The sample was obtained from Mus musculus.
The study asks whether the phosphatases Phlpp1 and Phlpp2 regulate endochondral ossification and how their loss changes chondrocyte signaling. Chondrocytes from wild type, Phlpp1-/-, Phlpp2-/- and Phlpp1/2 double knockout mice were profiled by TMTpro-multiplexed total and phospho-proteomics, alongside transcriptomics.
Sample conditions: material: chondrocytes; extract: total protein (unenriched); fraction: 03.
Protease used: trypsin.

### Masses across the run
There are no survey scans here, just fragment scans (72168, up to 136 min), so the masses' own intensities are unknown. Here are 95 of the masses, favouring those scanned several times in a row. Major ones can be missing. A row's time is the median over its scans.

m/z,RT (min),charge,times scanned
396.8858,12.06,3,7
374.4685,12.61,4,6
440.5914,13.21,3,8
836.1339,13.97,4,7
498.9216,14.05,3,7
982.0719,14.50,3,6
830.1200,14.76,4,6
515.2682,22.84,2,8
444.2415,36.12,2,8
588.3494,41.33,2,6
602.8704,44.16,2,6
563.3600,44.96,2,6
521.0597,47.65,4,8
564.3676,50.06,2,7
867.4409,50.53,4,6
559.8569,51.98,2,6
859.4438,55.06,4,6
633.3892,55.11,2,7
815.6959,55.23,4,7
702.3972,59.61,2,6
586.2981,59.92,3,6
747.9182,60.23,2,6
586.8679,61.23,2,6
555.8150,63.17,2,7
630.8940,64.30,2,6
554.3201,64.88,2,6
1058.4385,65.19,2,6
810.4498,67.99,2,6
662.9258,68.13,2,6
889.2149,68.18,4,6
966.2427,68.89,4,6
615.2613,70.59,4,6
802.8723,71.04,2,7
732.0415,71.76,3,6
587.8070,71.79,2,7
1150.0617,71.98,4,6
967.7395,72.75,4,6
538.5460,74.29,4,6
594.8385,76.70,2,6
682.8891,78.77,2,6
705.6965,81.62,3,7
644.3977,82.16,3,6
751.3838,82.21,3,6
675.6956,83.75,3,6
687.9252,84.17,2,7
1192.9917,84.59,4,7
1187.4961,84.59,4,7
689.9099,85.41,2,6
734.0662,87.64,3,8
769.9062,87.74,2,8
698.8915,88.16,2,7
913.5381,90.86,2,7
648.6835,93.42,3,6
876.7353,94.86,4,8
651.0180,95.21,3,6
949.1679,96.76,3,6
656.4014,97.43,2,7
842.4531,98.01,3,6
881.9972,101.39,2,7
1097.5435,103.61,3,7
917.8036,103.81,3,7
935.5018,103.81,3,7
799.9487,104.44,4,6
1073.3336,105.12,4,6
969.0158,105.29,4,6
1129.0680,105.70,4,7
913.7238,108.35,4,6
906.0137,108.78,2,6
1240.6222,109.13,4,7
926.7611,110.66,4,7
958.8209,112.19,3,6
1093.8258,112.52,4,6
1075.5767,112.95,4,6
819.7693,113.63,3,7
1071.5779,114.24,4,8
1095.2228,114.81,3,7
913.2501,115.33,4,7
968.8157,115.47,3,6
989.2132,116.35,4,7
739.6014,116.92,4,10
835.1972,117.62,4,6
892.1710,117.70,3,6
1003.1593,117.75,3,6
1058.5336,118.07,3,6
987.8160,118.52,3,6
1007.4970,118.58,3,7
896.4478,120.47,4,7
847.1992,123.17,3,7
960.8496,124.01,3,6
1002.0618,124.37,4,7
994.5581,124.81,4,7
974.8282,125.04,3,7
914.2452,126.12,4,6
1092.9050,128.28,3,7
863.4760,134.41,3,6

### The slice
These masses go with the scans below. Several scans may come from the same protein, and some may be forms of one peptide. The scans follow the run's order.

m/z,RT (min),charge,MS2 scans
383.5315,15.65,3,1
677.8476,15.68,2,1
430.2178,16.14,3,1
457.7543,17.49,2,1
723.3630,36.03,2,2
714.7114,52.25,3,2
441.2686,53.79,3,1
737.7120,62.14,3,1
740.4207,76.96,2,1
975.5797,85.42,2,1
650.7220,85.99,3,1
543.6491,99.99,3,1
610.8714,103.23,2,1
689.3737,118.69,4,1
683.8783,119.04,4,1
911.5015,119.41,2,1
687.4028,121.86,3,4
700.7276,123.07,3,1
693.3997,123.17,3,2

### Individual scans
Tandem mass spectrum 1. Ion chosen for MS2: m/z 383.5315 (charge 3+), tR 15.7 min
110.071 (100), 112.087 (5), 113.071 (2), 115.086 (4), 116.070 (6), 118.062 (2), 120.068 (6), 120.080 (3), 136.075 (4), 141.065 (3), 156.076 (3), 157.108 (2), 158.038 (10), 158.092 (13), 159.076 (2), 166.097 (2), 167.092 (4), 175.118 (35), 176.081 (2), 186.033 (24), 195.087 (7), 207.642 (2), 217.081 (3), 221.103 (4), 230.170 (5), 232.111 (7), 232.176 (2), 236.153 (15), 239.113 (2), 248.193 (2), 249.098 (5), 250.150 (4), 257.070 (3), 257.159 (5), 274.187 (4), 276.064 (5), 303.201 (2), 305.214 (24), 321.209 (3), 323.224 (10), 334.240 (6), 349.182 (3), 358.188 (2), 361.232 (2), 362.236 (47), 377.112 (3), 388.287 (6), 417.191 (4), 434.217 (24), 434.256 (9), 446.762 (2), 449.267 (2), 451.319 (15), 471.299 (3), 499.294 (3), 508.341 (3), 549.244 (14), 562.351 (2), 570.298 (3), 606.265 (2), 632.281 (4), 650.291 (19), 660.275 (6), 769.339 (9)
Putative peptide: [TMTpro]-GHTDC[Carbamidomethyl]VR (prob. 99%)
Identified fragments: 110.071 immonium H, 362.236 b1, 175.118 y1, 305.214 cleaved tag, 434.217 y3, 650.291 y5, 549.244 y4, 158.092 y1-NH3, 769.339 y6-H2O, 334.240 a1, 257.159 y2-NH3, 112.087 immonium R-NH3, 276.064 int. DC[Carbamidomethyl], 632.281 y5-H2O, 274.187 y2, 417.191 y3-NH3, 221.103 int. HT-H2O, 250.150 b2 2+, 377.112 int. TDC[Carbamidomethyl], 471.299 a2, 349.182 b4-H2O 2+, 217.081 int. TD, 499.294 b2, 239.113 int. HT, 358.188 b4 2+, 157.108 y1-H2O

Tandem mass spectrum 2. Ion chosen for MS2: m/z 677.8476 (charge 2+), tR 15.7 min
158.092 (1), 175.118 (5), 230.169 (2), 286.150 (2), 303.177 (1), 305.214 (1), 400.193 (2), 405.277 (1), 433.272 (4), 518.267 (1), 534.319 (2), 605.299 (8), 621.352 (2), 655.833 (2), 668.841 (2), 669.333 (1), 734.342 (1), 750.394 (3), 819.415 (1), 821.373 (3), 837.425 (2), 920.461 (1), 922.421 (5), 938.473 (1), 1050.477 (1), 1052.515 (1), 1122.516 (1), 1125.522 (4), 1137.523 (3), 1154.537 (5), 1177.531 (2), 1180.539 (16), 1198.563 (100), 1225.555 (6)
Putative peptide: [TMTpro]-QTSESTNQR (prob. 99%)
Identified fragments: 605.299 y5, 175.118 y1, 922.421 y8, 433.272 b1, 750.394 b4, 821.373 y7, 668.841 p-H2O 2+, 837.425 b5, 400.193 y3-NH3, 534.319 b2, 286.150 y2-NH3, 621.352 b3, 669.333 p-NH3 2+, 405.277 a1, 1052.515 b7, 734.342 y6, 158.092 y1-NH3, 920.461 b6-H2O, 303.177 y2, 305.214 cleaved tag, 518.267 y4, 938.473 b6, 819.415 b5-H2O

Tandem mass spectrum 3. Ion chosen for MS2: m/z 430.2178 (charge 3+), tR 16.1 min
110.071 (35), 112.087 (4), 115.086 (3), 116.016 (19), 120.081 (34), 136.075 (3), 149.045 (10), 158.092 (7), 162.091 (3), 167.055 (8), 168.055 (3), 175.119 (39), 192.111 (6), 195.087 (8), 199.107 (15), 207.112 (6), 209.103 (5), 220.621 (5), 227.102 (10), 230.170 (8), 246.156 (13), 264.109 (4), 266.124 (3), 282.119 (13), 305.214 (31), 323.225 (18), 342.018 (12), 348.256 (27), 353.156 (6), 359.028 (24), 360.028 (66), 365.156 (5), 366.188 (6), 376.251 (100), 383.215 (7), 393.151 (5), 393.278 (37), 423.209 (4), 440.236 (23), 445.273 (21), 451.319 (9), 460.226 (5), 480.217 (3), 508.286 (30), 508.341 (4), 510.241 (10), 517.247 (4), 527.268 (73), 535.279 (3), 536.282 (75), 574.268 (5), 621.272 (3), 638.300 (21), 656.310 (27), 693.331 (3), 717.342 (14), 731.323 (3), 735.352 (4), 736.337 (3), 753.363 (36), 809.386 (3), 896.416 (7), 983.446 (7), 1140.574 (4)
Putative peptide: [TMTpro]-AC[Carbamidomethyl]PESGHAR (prob. 99%)
Identified fragments: 376.251 b1, 536.282 b2, 527.268 y5, 175.119 y1, 753.363 y7, 110.071 immonium H, 305.214 cleaved tag, 508.286 a2, 348.256 a1, 656.310 y6, 440.236 y4, 638.300 y6-H2O, 199.107 int. PE-CO, 282.119 int. SGH, 246.156 y2, 227.102 int. PE, 510.241 y5-NH3, 195.087 int. GH, 383.215 y3, 158.092 y1-NH3, 366.188 y3-NH3, 353.156 int. SGHA, 192.111 y3 2+, 209.103 int. HA, 220.621 y4 2+, 264.109 int. SGH-H2O, 735.352 y7-H2O, 112.087 immonium R-NH3, 423.209 y4-NH3, 736.337 y7-NH3, 266.124 int. GHA

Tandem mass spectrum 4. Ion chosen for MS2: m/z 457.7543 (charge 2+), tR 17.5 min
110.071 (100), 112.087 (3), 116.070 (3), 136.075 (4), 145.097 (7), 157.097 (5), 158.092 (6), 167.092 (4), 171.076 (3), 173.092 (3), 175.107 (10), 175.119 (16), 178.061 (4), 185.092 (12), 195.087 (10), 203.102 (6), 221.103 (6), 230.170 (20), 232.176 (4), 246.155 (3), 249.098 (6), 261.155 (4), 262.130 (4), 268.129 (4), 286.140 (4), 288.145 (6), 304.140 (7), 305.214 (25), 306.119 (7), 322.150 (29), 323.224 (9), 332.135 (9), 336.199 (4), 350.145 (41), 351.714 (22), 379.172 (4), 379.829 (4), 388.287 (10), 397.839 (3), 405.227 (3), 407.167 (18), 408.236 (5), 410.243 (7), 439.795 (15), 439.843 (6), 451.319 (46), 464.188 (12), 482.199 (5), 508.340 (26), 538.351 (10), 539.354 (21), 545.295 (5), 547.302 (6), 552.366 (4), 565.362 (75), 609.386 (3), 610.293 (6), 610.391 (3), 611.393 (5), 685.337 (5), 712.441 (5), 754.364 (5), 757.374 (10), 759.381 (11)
Putative peptide: unknown

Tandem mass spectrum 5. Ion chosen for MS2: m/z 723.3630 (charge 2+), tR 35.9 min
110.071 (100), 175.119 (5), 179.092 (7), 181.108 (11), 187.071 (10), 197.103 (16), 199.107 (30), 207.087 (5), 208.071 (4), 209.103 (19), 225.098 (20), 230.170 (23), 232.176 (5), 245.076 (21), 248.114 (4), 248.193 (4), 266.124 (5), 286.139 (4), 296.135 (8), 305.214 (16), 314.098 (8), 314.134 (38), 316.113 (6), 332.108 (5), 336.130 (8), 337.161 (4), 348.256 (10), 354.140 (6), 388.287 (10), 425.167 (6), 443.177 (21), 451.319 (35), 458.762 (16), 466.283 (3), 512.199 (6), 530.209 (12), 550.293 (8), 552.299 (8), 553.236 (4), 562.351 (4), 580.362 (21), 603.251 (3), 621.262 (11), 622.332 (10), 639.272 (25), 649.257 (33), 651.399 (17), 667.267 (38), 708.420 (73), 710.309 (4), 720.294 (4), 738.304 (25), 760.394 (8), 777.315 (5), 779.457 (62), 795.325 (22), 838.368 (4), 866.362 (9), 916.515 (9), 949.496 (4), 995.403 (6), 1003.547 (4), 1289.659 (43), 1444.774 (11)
Putative peptide: NPDDPQAQEK[TMTpro] (prob. 50%)
Identified fragments: 708.420 y3, 779.457 y4, 667.267 b6, 451.319 y1, 649.257 b6-H2O, 639.272 a6, 738.304 b7, 580.362 y2, 305.214 cleaved tag, 866.362 b8, 425.167 int. PDDP, 995.403 b9, 562.351 y2-H2O, 710.309 a7, 838.368 a8, 720.294 b7-H2O

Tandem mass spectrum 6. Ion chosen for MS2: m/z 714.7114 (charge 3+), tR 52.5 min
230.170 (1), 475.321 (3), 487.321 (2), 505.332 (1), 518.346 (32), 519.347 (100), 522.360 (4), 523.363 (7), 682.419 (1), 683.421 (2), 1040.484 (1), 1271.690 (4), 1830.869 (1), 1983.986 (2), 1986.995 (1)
Putative peptide: [TMTpro]-VALENDDRSEEEK[TMTpro] (prob. 60%)
Identified fragments: 475.321 b2

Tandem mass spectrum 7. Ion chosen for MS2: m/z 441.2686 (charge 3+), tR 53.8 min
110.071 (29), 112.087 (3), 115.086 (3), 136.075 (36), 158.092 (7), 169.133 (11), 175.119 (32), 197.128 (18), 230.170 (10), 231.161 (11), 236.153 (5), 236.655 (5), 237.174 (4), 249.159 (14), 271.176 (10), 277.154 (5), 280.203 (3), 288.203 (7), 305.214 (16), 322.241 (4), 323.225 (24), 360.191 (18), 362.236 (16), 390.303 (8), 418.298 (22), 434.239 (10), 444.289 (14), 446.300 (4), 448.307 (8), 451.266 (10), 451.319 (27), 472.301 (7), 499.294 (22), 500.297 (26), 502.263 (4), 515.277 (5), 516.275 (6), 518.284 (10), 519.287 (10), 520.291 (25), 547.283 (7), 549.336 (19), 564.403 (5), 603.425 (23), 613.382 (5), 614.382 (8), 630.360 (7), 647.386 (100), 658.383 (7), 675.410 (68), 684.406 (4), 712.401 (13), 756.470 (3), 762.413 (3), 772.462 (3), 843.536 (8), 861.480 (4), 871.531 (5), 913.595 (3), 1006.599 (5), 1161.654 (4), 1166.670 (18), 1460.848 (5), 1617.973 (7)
Putative peptide: [TMTpro]-RVDPVYIR (prob. 99%)
Identified fragments: 647.386 y5, 675.410 b3, 136.075 immonium Y, 175.119 y1, 360.191 int. PVY, 305.214 cleaved tag, 231.161 b1 2+, 451.266 y3, 434.239 y3-NH3, 271.176 y2-NH3, 843.536 a5, 658.383 b3-NH3, 288.203 y2, 158.092 y1-NH3, 630.360 y5-NH3, 871.531 b5, 861.480 y7, 112.087 immonium R-NH3, 772.462 b4, 762.413 y6

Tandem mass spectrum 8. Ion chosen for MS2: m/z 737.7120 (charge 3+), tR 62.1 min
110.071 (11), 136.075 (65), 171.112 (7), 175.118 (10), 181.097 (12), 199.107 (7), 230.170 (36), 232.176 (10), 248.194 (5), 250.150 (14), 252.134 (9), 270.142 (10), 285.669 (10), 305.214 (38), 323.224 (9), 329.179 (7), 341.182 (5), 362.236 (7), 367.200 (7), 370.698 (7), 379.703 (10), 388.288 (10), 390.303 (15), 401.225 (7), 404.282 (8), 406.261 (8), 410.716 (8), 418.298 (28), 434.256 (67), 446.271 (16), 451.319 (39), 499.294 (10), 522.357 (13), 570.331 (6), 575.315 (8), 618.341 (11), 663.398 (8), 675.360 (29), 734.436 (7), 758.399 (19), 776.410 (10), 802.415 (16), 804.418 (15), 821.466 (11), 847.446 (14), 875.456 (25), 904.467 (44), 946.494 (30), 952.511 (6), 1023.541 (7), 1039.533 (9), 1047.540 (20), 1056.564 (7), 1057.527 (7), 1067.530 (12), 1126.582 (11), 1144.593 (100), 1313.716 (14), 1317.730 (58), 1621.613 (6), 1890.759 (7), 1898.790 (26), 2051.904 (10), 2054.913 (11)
Putative peptide: [TMTpro]-EPSGTAGYPTAAQTEALSR (prob. 99%)
Identified fragments: 1144.593 y11, 434.256 b1, 136.075 immonium Y, 904.467 b7, 305.214 cleaved tag, 946.494 y9, 675.360 b4, 875.456 y8, 1047.540 y10, 758.399 b5-H2O, 446.271 y4, 804.418 y7, 847.446 b6, 181.097 int. PT-H2O, 1067.530 b8, 618.341 b3, 1126.582 y11-H2O, 175.118 y1, 270.142 int. PTA, 776.410 b5, 252.134 int. PTA-H2O, 1039.533 a8, 406.261 a1, 575.315 y5, 171.112 int. PT-CO, 199.107 int. PT, 341.182 int. PTAA

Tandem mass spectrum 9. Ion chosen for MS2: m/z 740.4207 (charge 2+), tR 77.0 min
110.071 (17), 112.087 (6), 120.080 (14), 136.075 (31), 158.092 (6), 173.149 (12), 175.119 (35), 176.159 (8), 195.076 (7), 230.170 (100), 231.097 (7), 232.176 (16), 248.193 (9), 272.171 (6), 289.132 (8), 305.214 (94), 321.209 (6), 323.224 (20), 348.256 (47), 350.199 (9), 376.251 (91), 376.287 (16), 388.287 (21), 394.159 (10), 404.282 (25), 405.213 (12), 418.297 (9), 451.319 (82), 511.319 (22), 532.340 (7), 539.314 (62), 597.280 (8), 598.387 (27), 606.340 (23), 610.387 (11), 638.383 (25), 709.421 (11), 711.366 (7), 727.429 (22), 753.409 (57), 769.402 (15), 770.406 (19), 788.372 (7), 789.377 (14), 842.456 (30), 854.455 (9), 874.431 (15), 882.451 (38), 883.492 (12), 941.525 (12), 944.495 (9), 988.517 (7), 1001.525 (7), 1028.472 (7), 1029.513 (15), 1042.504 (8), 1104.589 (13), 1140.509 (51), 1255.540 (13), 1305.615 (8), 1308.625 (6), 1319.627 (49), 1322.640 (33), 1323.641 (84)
Putative peptide: [TMTpro]-AYVDEFK[TMTpro] (prob. 99%)
Identified fragments: 305.214 cleaved tag, 376.251 b1, 451.319 y1, 539.314 b2, 753.409 b4, 348.256 a1, 882.451 b5, 136.075 immonium Y, 842.456 y4, 598.387 y2, 638.383 b3, 511.319 a2, 727.429 y3, 1029.513 b6, 120.080 immonium F, 1104.589 y6, 941.525 y5, 610.387 a3, 709.421 y3-H2O, 854.455 a5, 1001.525 a6

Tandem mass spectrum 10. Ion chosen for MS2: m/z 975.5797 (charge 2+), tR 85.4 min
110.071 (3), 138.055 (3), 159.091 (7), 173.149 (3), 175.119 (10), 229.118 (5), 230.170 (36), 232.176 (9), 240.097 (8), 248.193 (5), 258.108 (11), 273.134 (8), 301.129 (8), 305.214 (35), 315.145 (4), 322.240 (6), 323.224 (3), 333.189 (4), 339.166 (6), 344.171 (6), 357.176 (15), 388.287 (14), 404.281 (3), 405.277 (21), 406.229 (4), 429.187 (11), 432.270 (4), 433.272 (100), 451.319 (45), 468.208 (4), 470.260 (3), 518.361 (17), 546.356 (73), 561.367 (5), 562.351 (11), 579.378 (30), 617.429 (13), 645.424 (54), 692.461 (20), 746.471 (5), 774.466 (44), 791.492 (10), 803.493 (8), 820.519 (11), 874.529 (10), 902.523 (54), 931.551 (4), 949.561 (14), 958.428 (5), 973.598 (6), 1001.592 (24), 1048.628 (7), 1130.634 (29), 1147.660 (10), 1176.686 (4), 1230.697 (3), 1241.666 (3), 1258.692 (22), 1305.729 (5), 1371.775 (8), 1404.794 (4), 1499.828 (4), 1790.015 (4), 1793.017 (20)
Putative peptide: [TMTpro]-QLVEQVEQIQK[TMTpro] (prob. 99%)
Identified fragments: 433.272 b1, 546.356 b2, 902.523 b5, 645.424 b3, 451.319 y1, 774.466 b4, 305.214 cleaved tag, 579.378 y2, 1130.634 b7, 1001.592 b6, 1258.692 b8, 405.277 a1, 692.461 y3, 518.361 a2, 357.176 int. VEQ, 949.561 y5, 617.429 a3, 820.519 y4, 258.108 int. EQ, 562.351 y2-NH3, 874.529 a5, 1371.775 b9, 240.097 int. EQ-H2O, 803.493 y4-NH3, 1048.628 y6, 973.598 a6, 339.166 int. VEQ-H2O, 746.471 a4, 1305.729 y8, 229.118 int. VE, 561.367 y2-H2O, 1499.828 b10, 931.551 y5-H2O, 1176.686 y7, 1404.794 y9, 470.260 int. LVEQ, 1230.697 a8, 1241.666 b8-NH3

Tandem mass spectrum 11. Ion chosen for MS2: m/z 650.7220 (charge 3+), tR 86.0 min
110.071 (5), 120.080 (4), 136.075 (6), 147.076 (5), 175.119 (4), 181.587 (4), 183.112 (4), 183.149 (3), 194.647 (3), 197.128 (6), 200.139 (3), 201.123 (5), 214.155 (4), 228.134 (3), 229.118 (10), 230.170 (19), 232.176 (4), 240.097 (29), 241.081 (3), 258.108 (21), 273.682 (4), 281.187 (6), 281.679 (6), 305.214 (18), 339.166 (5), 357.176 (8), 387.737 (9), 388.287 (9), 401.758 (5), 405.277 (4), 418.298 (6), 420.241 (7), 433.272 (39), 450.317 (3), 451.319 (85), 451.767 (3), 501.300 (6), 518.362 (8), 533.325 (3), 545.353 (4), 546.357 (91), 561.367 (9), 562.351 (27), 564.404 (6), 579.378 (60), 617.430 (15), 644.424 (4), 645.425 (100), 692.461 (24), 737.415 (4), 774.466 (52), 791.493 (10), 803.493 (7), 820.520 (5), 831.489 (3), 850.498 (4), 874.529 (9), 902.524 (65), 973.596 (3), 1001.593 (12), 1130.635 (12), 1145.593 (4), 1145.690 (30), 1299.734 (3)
Same neutral mass as scan 10, in a different charge state. Recurring here: that scan's b4, b5, b6, b7, y1, y2, y3 and y4.
Putative peptide: [TMTpro]-QLVEQVEQIQK[TMTpro] (prob. 99%)
Identified fragments: 645.425 b3, 546.357 b2, 451.319 y1, 902.524 b5, 579.378 y2, 774.466 b4, 433.272 b1, 240.097 int. EQ-H2O, 562.351 y2-NH3, 692.461 y3, 258.108 int. EQ, 305.214 cleaved tag, 617.430 a3, 1001.593 b6, 1130.635 b7, 229.118 int. VE, 874.529 a5, 561.367 y2-H2O, 518.362 a2, 357.176 int. VEQ, 803.493 y4-NH3, 281.679 y2-NH3 2+, 820.520 y4, 339.166 int. VEQ-H2O, 201.123 int. VE-CO, 405.277 a1, 200.139 int. QV-CO, 228.134 int. QV, 973.596 a6

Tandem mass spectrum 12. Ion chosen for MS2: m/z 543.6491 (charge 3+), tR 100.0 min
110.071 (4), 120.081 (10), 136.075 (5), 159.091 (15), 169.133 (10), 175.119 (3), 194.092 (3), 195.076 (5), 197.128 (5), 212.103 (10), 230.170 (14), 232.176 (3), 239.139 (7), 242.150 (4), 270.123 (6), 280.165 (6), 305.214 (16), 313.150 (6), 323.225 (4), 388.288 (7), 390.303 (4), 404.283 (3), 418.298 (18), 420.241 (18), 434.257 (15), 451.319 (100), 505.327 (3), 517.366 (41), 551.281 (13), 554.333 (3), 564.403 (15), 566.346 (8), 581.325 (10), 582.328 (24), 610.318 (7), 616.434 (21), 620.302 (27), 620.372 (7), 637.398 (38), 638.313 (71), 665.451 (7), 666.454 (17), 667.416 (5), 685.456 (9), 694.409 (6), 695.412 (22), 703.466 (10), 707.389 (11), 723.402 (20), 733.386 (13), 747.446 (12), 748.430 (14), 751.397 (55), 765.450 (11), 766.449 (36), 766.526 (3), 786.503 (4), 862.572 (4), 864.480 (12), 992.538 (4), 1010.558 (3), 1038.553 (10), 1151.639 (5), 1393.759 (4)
Putative peptide: [TMTpro]-DMSIIQWK[TMTpro] (prob. 99%)
Identified fragments: 451.319 y1, 638.313 b3, 751.397 b4, 637.398 y2, 620.302 b3-H2O, 723.402 a4, 420.241 b1, 305.214 cleaved tag, 159.091 immonium W, 748.430 y3-NH3, 551.281 b2, 733.386 b4-H2O, 747.446 y3-H2O, 864.480 b5, 765.450 y3, 610.318 a3, 620.372 y2-NH3, 242.150 int. IQ, 992.538 b6

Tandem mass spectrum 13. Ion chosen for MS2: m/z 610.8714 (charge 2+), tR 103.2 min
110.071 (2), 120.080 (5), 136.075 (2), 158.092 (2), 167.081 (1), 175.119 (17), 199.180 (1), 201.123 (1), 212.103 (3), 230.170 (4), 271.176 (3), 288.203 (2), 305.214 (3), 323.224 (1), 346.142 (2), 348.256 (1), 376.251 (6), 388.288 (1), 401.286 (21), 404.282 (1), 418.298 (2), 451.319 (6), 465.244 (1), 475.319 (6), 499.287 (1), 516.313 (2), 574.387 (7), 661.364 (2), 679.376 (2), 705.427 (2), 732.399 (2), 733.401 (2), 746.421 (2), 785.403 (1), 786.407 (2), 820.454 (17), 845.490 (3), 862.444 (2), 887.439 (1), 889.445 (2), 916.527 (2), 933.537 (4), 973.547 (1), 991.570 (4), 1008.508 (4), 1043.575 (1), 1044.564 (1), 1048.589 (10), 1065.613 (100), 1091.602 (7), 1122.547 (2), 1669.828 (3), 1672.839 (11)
Putative peptide: [TMTpro]-AVVMDLLR (prob. 99%)
Identified fragments: 401.286 y3, 175.119 y1, 820.454 b5, 574.387 b3, 376.251 b1, 475.319 b2, 933.537 b6, 305.214 cleaved tag, 845.490 y7, 271.176 y2-NH3, 158.092 y1-NH3, 705.427 b4, 288.203 y2, 346.142 int. VMD, 516.313 y4, 746.421 y6, 348.256 a1, 499.287 y4-NH3

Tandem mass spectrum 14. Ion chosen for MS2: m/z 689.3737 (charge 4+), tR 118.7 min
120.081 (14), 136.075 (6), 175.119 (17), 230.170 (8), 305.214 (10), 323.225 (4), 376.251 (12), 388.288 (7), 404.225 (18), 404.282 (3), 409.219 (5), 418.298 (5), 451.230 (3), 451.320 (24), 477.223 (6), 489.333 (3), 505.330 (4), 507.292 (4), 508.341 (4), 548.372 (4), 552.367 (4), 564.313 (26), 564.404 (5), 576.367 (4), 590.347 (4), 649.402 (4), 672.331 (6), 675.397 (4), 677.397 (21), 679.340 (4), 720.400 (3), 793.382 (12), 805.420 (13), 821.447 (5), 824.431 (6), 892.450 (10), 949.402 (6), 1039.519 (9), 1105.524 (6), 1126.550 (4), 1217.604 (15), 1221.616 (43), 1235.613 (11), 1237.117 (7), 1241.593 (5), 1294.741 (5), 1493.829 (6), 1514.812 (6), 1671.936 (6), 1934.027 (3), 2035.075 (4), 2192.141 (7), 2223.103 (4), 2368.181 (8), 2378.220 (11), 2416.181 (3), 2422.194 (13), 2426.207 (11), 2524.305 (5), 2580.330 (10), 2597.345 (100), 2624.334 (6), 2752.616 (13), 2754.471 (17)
Putative peptide: [TMTpro]-AWSATFDELIGK[TMTpro]PIGEFSR + a sodium ion in place of a proton (+21.982 Da) (site open) (prob. 40%)
Identified fragments: 2754.471 p, 175.119 y1, 120.081 immonium F, 805.420 y7, 376.251 b1, 305.214 cleaved tag, 1105.524 b7, 409.219 y3, 821.447 b5, 1294.741 y9, 2035.075 y15, 720.400 b4, 1934.027 y14

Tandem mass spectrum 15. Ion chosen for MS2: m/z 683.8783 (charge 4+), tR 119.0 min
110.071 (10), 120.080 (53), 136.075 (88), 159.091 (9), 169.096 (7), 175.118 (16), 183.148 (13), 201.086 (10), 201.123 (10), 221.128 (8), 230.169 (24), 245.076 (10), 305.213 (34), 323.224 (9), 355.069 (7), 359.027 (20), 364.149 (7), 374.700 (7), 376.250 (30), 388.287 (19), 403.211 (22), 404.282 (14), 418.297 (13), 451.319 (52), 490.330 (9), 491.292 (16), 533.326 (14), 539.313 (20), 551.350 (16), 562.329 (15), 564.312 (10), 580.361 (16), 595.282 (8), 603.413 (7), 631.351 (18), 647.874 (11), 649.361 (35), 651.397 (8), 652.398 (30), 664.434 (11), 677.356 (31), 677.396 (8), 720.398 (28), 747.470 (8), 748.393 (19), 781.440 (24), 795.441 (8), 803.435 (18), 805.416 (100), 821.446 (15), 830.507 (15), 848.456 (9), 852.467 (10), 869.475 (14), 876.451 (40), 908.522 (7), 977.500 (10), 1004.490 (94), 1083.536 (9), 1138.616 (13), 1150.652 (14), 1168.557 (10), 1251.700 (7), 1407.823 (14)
Putative peptide: [TMTpro]-AWSATFDELIGK[TMTpro]PIGEFSR (prob. 99%)
Identified fragments: 805.416 y7, 120.080 immonium F, 649.361 b3, 305.213 cleaved tag, 376.250 b1, 720.398 b4, 403.211 y7 2+, 803.435 b5-H2O, 631.351 b3-H2O, 175.118 y1, 821.446 b5, 562.329 b2, 1407.823 y10, 647.874 y9 2+, 159.091 immonium W, 1083.536 b7, 595.282 y5, 364.149 int. TFD, 603.413 int. IGK[TMTpro]

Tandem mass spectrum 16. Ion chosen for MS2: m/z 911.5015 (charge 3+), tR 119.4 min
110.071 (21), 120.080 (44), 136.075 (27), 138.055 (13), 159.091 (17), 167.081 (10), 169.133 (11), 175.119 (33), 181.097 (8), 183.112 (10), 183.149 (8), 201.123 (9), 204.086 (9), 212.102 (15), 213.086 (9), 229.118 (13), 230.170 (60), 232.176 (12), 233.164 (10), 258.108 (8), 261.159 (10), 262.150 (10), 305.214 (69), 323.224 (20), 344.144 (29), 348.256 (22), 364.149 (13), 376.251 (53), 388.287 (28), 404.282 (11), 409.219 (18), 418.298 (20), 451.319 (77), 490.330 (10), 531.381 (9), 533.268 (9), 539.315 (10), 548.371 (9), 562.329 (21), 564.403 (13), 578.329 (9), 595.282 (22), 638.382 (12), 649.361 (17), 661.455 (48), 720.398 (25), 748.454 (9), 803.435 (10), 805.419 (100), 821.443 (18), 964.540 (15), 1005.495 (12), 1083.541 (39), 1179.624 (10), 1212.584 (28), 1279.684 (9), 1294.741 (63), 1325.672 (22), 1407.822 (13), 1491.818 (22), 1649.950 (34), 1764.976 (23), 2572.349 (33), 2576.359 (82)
Same neutral mass as scan 15, at another charge and at about the same time. Recurring here: scan 15's b3, b4, b5, b7, y1, y5, y7 and y10.
Putative peptide: [TMTpro]-AWSATFDELIGK[TMTpro]PIGEFSR (prob. 99%)
Identified fragments: 805.419 y7, 305.214 cleaved tag, 1294.741 y9, 376.251 b1, 120.080 immonium F, 1083.541 b7, 1649.950 y12, 175.119 y1, 1212.584 b8, 720.398 b4, 1764.976 y13, 348.256 a1, 595.282 y5, 1325.672 b9, 562.329 b2, 821.443 b5, 409.219 y3, 649.361 b3, 159.091 immonium W, 964.540 b12 2+, 1407.822 y10, 364.149 int. TFD, 490.330 int. GK[TMTpro], 262.150 y2, 803.435 b5-H2O, 1279.684 b18 2+

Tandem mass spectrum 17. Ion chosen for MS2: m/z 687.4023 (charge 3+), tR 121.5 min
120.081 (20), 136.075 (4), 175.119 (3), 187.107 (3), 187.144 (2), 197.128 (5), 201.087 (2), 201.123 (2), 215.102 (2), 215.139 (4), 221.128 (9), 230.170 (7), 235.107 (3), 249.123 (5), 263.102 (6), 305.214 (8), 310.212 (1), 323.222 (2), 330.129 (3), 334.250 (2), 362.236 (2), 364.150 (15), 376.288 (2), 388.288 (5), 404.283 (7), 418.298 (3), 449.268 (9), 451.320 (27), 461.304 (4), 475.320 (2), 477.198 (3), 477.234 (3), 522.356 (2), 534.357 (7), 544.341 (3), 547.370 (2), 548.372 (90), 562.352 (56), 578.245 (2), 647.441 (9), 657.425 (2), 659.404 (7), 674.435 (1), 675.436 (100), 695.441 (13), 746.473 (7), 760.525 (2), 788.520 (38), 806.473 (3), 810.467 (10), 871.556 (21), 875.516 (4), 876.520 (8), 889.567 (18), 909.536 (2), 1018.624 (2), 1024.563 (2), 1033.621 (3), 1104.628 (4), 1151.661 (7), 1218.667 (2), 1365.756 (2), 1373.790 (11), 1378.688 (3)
Putative peptide: [TMTpro]-GSLIITFDVDFPK[TMTpro] (prob. 99%)
Identified fragments: 675.436 b4, 548.372 y2, 562.352 b3, 788.520 b5, 451.320 y1, 871.556 b6-H2O, 120.081 immonium F, 889.567 b6, 364.150 int. TFD, 695.441 y3, 810.467 y4, 221.128 int. TF-CO, 449.268 b2, 647.441 a4, 305.214 cleaved tag, 1151.661 b8, 534.357 a3, 263.102 int. FD, 249.123 int. TF, 197.128 int. IT-H2O, 215.139 int. IT, 544.341 b3-H2O, 235.107 int. FD-CO, 187.107 int. DV-CO, 477.198 int. FDVD, 477.234 int. ITFD, 330.129 int. DVD, 806.473 y11 2+, 760.525 a5, 215.102 int. DV, 657.425 b4-H2O, 362.236 b1, 909.536 y5, 1365.756 b10, 201.123 int. SL, 1024.563 y6, 1018.624 b7-H2O, 187.144 int. IT-CO

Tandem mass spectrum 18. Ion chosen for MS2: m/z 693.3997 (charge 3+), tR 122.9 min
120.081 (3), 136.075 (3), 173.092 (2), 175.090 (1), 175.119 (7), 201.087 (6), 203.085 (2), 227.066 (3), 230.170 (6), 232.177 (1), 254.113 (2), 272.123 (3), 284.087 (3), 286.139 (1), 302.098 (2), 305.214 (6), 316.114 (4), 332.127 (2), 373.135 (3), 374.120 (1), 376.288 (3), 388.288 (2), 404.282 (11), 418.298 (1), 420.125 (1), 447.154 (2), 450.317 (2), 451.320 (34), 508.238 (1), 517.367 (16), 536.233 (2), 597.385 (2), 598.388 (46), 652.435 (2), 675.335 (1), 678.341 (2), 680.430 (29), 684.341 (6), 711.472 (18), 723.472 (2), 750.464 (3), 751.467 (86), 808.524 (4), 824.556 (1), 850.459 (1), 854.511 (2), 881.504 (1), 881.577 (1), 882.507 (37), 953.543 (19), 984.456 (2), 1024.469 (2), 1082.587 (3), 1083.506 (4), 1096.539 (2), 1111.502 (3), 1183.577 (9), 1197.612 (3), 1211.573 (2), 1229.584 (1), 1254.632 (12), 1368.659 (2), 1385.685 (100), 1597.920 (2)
Putative peptide: [TMTpro]-VIYAMAEDGLLFK[TMTpro] (prob. 99%)
Identified fragments: 751.467 b4, 598.388 y2, 882.507 b5, 451.320 y1, 680.430 b3, 953.543 b6, 711.472 y3, 517.367 b2, 1254.632 b9, 404.282 b1, 201.087 int. AE, 305.214 cleaved tag, 316.114 int. AED, 136.075 immonium Y, 120.081 immonium F, 1197.612 b8, 376.288 a1, 284.087 int. EDG-H2O, 1082.587 b7, 373.135 int. AEDG, 203.085 int. AM, 302.098 int. EDG, 854.511 a5, 447.154 int. MAED, 652.435 a3, 723.472 a4, 332.127 int. MAE, 173.092 int. AE-CO, 881.577 y5, 175.090 int. AM-CO, 286.139 int. DGL, 824.556 y4

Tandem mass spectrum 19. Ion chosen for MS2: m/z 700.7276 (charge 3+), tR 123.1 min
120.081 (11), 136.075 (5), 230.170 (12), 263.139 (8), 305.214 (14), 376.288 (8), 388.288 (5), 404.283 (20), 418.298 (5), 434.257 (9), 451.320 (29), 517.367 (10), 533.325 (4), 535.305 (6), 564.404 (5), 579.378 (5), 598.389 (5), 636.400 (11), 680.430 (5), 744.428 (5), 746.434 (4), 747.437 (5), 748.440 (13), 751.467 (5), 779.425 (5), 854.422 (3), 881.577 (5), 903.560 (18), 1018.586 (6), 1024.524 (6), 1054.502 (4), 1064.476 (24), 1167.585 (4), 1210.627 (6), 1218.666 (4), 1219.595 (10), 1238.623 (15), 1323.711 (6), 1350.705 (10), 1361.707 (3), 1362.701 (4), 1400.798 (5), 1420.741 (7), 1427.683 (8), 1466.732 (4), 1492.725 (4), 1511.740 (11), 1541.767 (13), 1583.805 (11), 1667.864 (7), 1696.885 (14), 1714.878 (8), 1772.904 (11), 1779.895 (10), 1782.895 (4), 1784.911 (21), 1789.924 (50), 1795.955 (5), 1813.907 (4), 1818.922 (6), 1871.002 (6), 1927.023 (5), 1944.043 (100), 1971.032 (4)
Compared with scan 18, the neutral mass is about 21.98 Da heavier. Shared peaks include that scan's b1, b2, b3, b4, y1, y2 and y5. Moved by the same mass: scan 18's b8 to 1219.595.
Putative peptide: [TMTpro]-VIYAMAEDGLLFK[TMTpro] with a sodium ion in place of a proton (+21.982 Da) (unlocalised) (prob. 90%)
Identified fragments: 451.320 y1, 404.283 b1, 1696.885 y12, 305.214 cleaved tag, 120.081 immonium F, 1583.805 y11, 1219.595 b8, 517.367 b2, 376.288 a1, 1420.741 y10, 1018.586 y6, 680.430 b3, 136.075 immonium Y, 881.577 y5, 598.389 y2, 751.467 b4, 1218.666 y8

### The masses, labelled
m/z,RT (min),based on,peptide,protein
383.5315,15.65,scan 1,[TMTpro]-GHTDC[Carbamidomethyl]VR,Eml4 (or a close relative)
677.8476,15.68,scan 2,[TMTpro]-QTSESTNQR,Tmed9
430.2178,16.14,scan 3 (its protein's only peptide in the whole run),[TMTpro]-AC[Carbamidomethyl]PESGHAR,Sidt2 (rests on one peptide)
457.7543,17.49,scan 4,unlabelled,-
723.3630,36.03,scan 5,NPDDPQAQEK[TMTpro] (only a guess),"Dnajb11, if the peptide is right"
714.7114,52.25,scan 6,[TMTpro]-VALENDDRSEEEK[TMTpro] (uncertain),"Atxn2, if the peptide is right"
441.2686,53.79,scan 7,[TMTpro]-RVDPVYIR,Acaca
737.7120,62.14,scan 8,[TMTpro]-EPSGTAGYPTAAQTEALSR,Ctu2
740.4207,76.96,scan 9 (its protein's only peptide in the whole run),[TMTpro]-AYVDEFK[TMTpro],Rnpep (rests on one peptide)
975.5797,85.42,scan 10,[TMTpro]-QLVEQVEQIQK[TMTpro],Tmed9
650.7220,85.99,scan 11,[TMTpro]-QLVEQVEQIQK[TMTpro],Tmed9
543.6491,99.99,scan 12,[TMTpro]-DMSIIQWK[TMTpro],Eml4
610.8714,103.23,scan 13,[TMTpro]-AVVMDLLR,Acaca
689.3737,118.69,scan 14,[TMTpro]-AWSATFDELIGK[TMTpro]PIGEFSR with a sodium ion in place of a proton (+21.982 Da); the site is not settled (only a guess),"Slc7a1, if the peptide is right"
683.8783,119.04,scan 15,[TMTpro]-AWSATFDELIGK[TMTpro]PIGEFSR,Slc7a1
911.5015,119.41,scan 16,[TMTpro]-AWSATFDELIGK[TMTpro]PIGEFSR,Slc7a1
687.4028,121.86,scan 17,[TMTpro]-GSLIITFDVDFPK[TMTpro],Dnajb11
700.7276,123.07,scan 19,"[TMTpro]-VIYAMAEDGLLFK[TMTpro], carrying a sodium ion in place of a proton (+21.982 Da) at an undetermined site",Slc7a1 (or a close relative)
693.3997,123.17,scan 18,[TMTpro]-VIYAMAEDGLLFK[TMTpro],Slc7a1 (or a close relative)

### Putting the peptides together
- Scans 1 and 12: 2 peptides of Echinoderm microtubule-associated protein-like 4 (Eml4, Q3UMY5). These scans cover residues 318-324 and 867-874 of its 988 residues. 1 of the peptides could also come from a close relative.
- Scans 2, 10 and 11: 2 peptides of Transmembrane emp24 domain-containing protein 9 (Tmed9, Q99KF1). These scans cover residues 170-180 and 194-202 of its 235 residues.
- Scans 7 and 13: 2 peptides of Acetyl-CoA carboxylase 1 (Acaca, Q5SWU9). These scans cover residues 984-991 and 2138-2145 of its 2345 residues.
- Scans 15, 16, 18 and 19: 2 peptides of High affinity cationic amino acid transporter 1 (Slc7a1, Q09143). These scans cover residues 131-149 and 354-366 of its 622 residues. 1 of the peptides could also come from a close relative. Scan 14 may belong here too.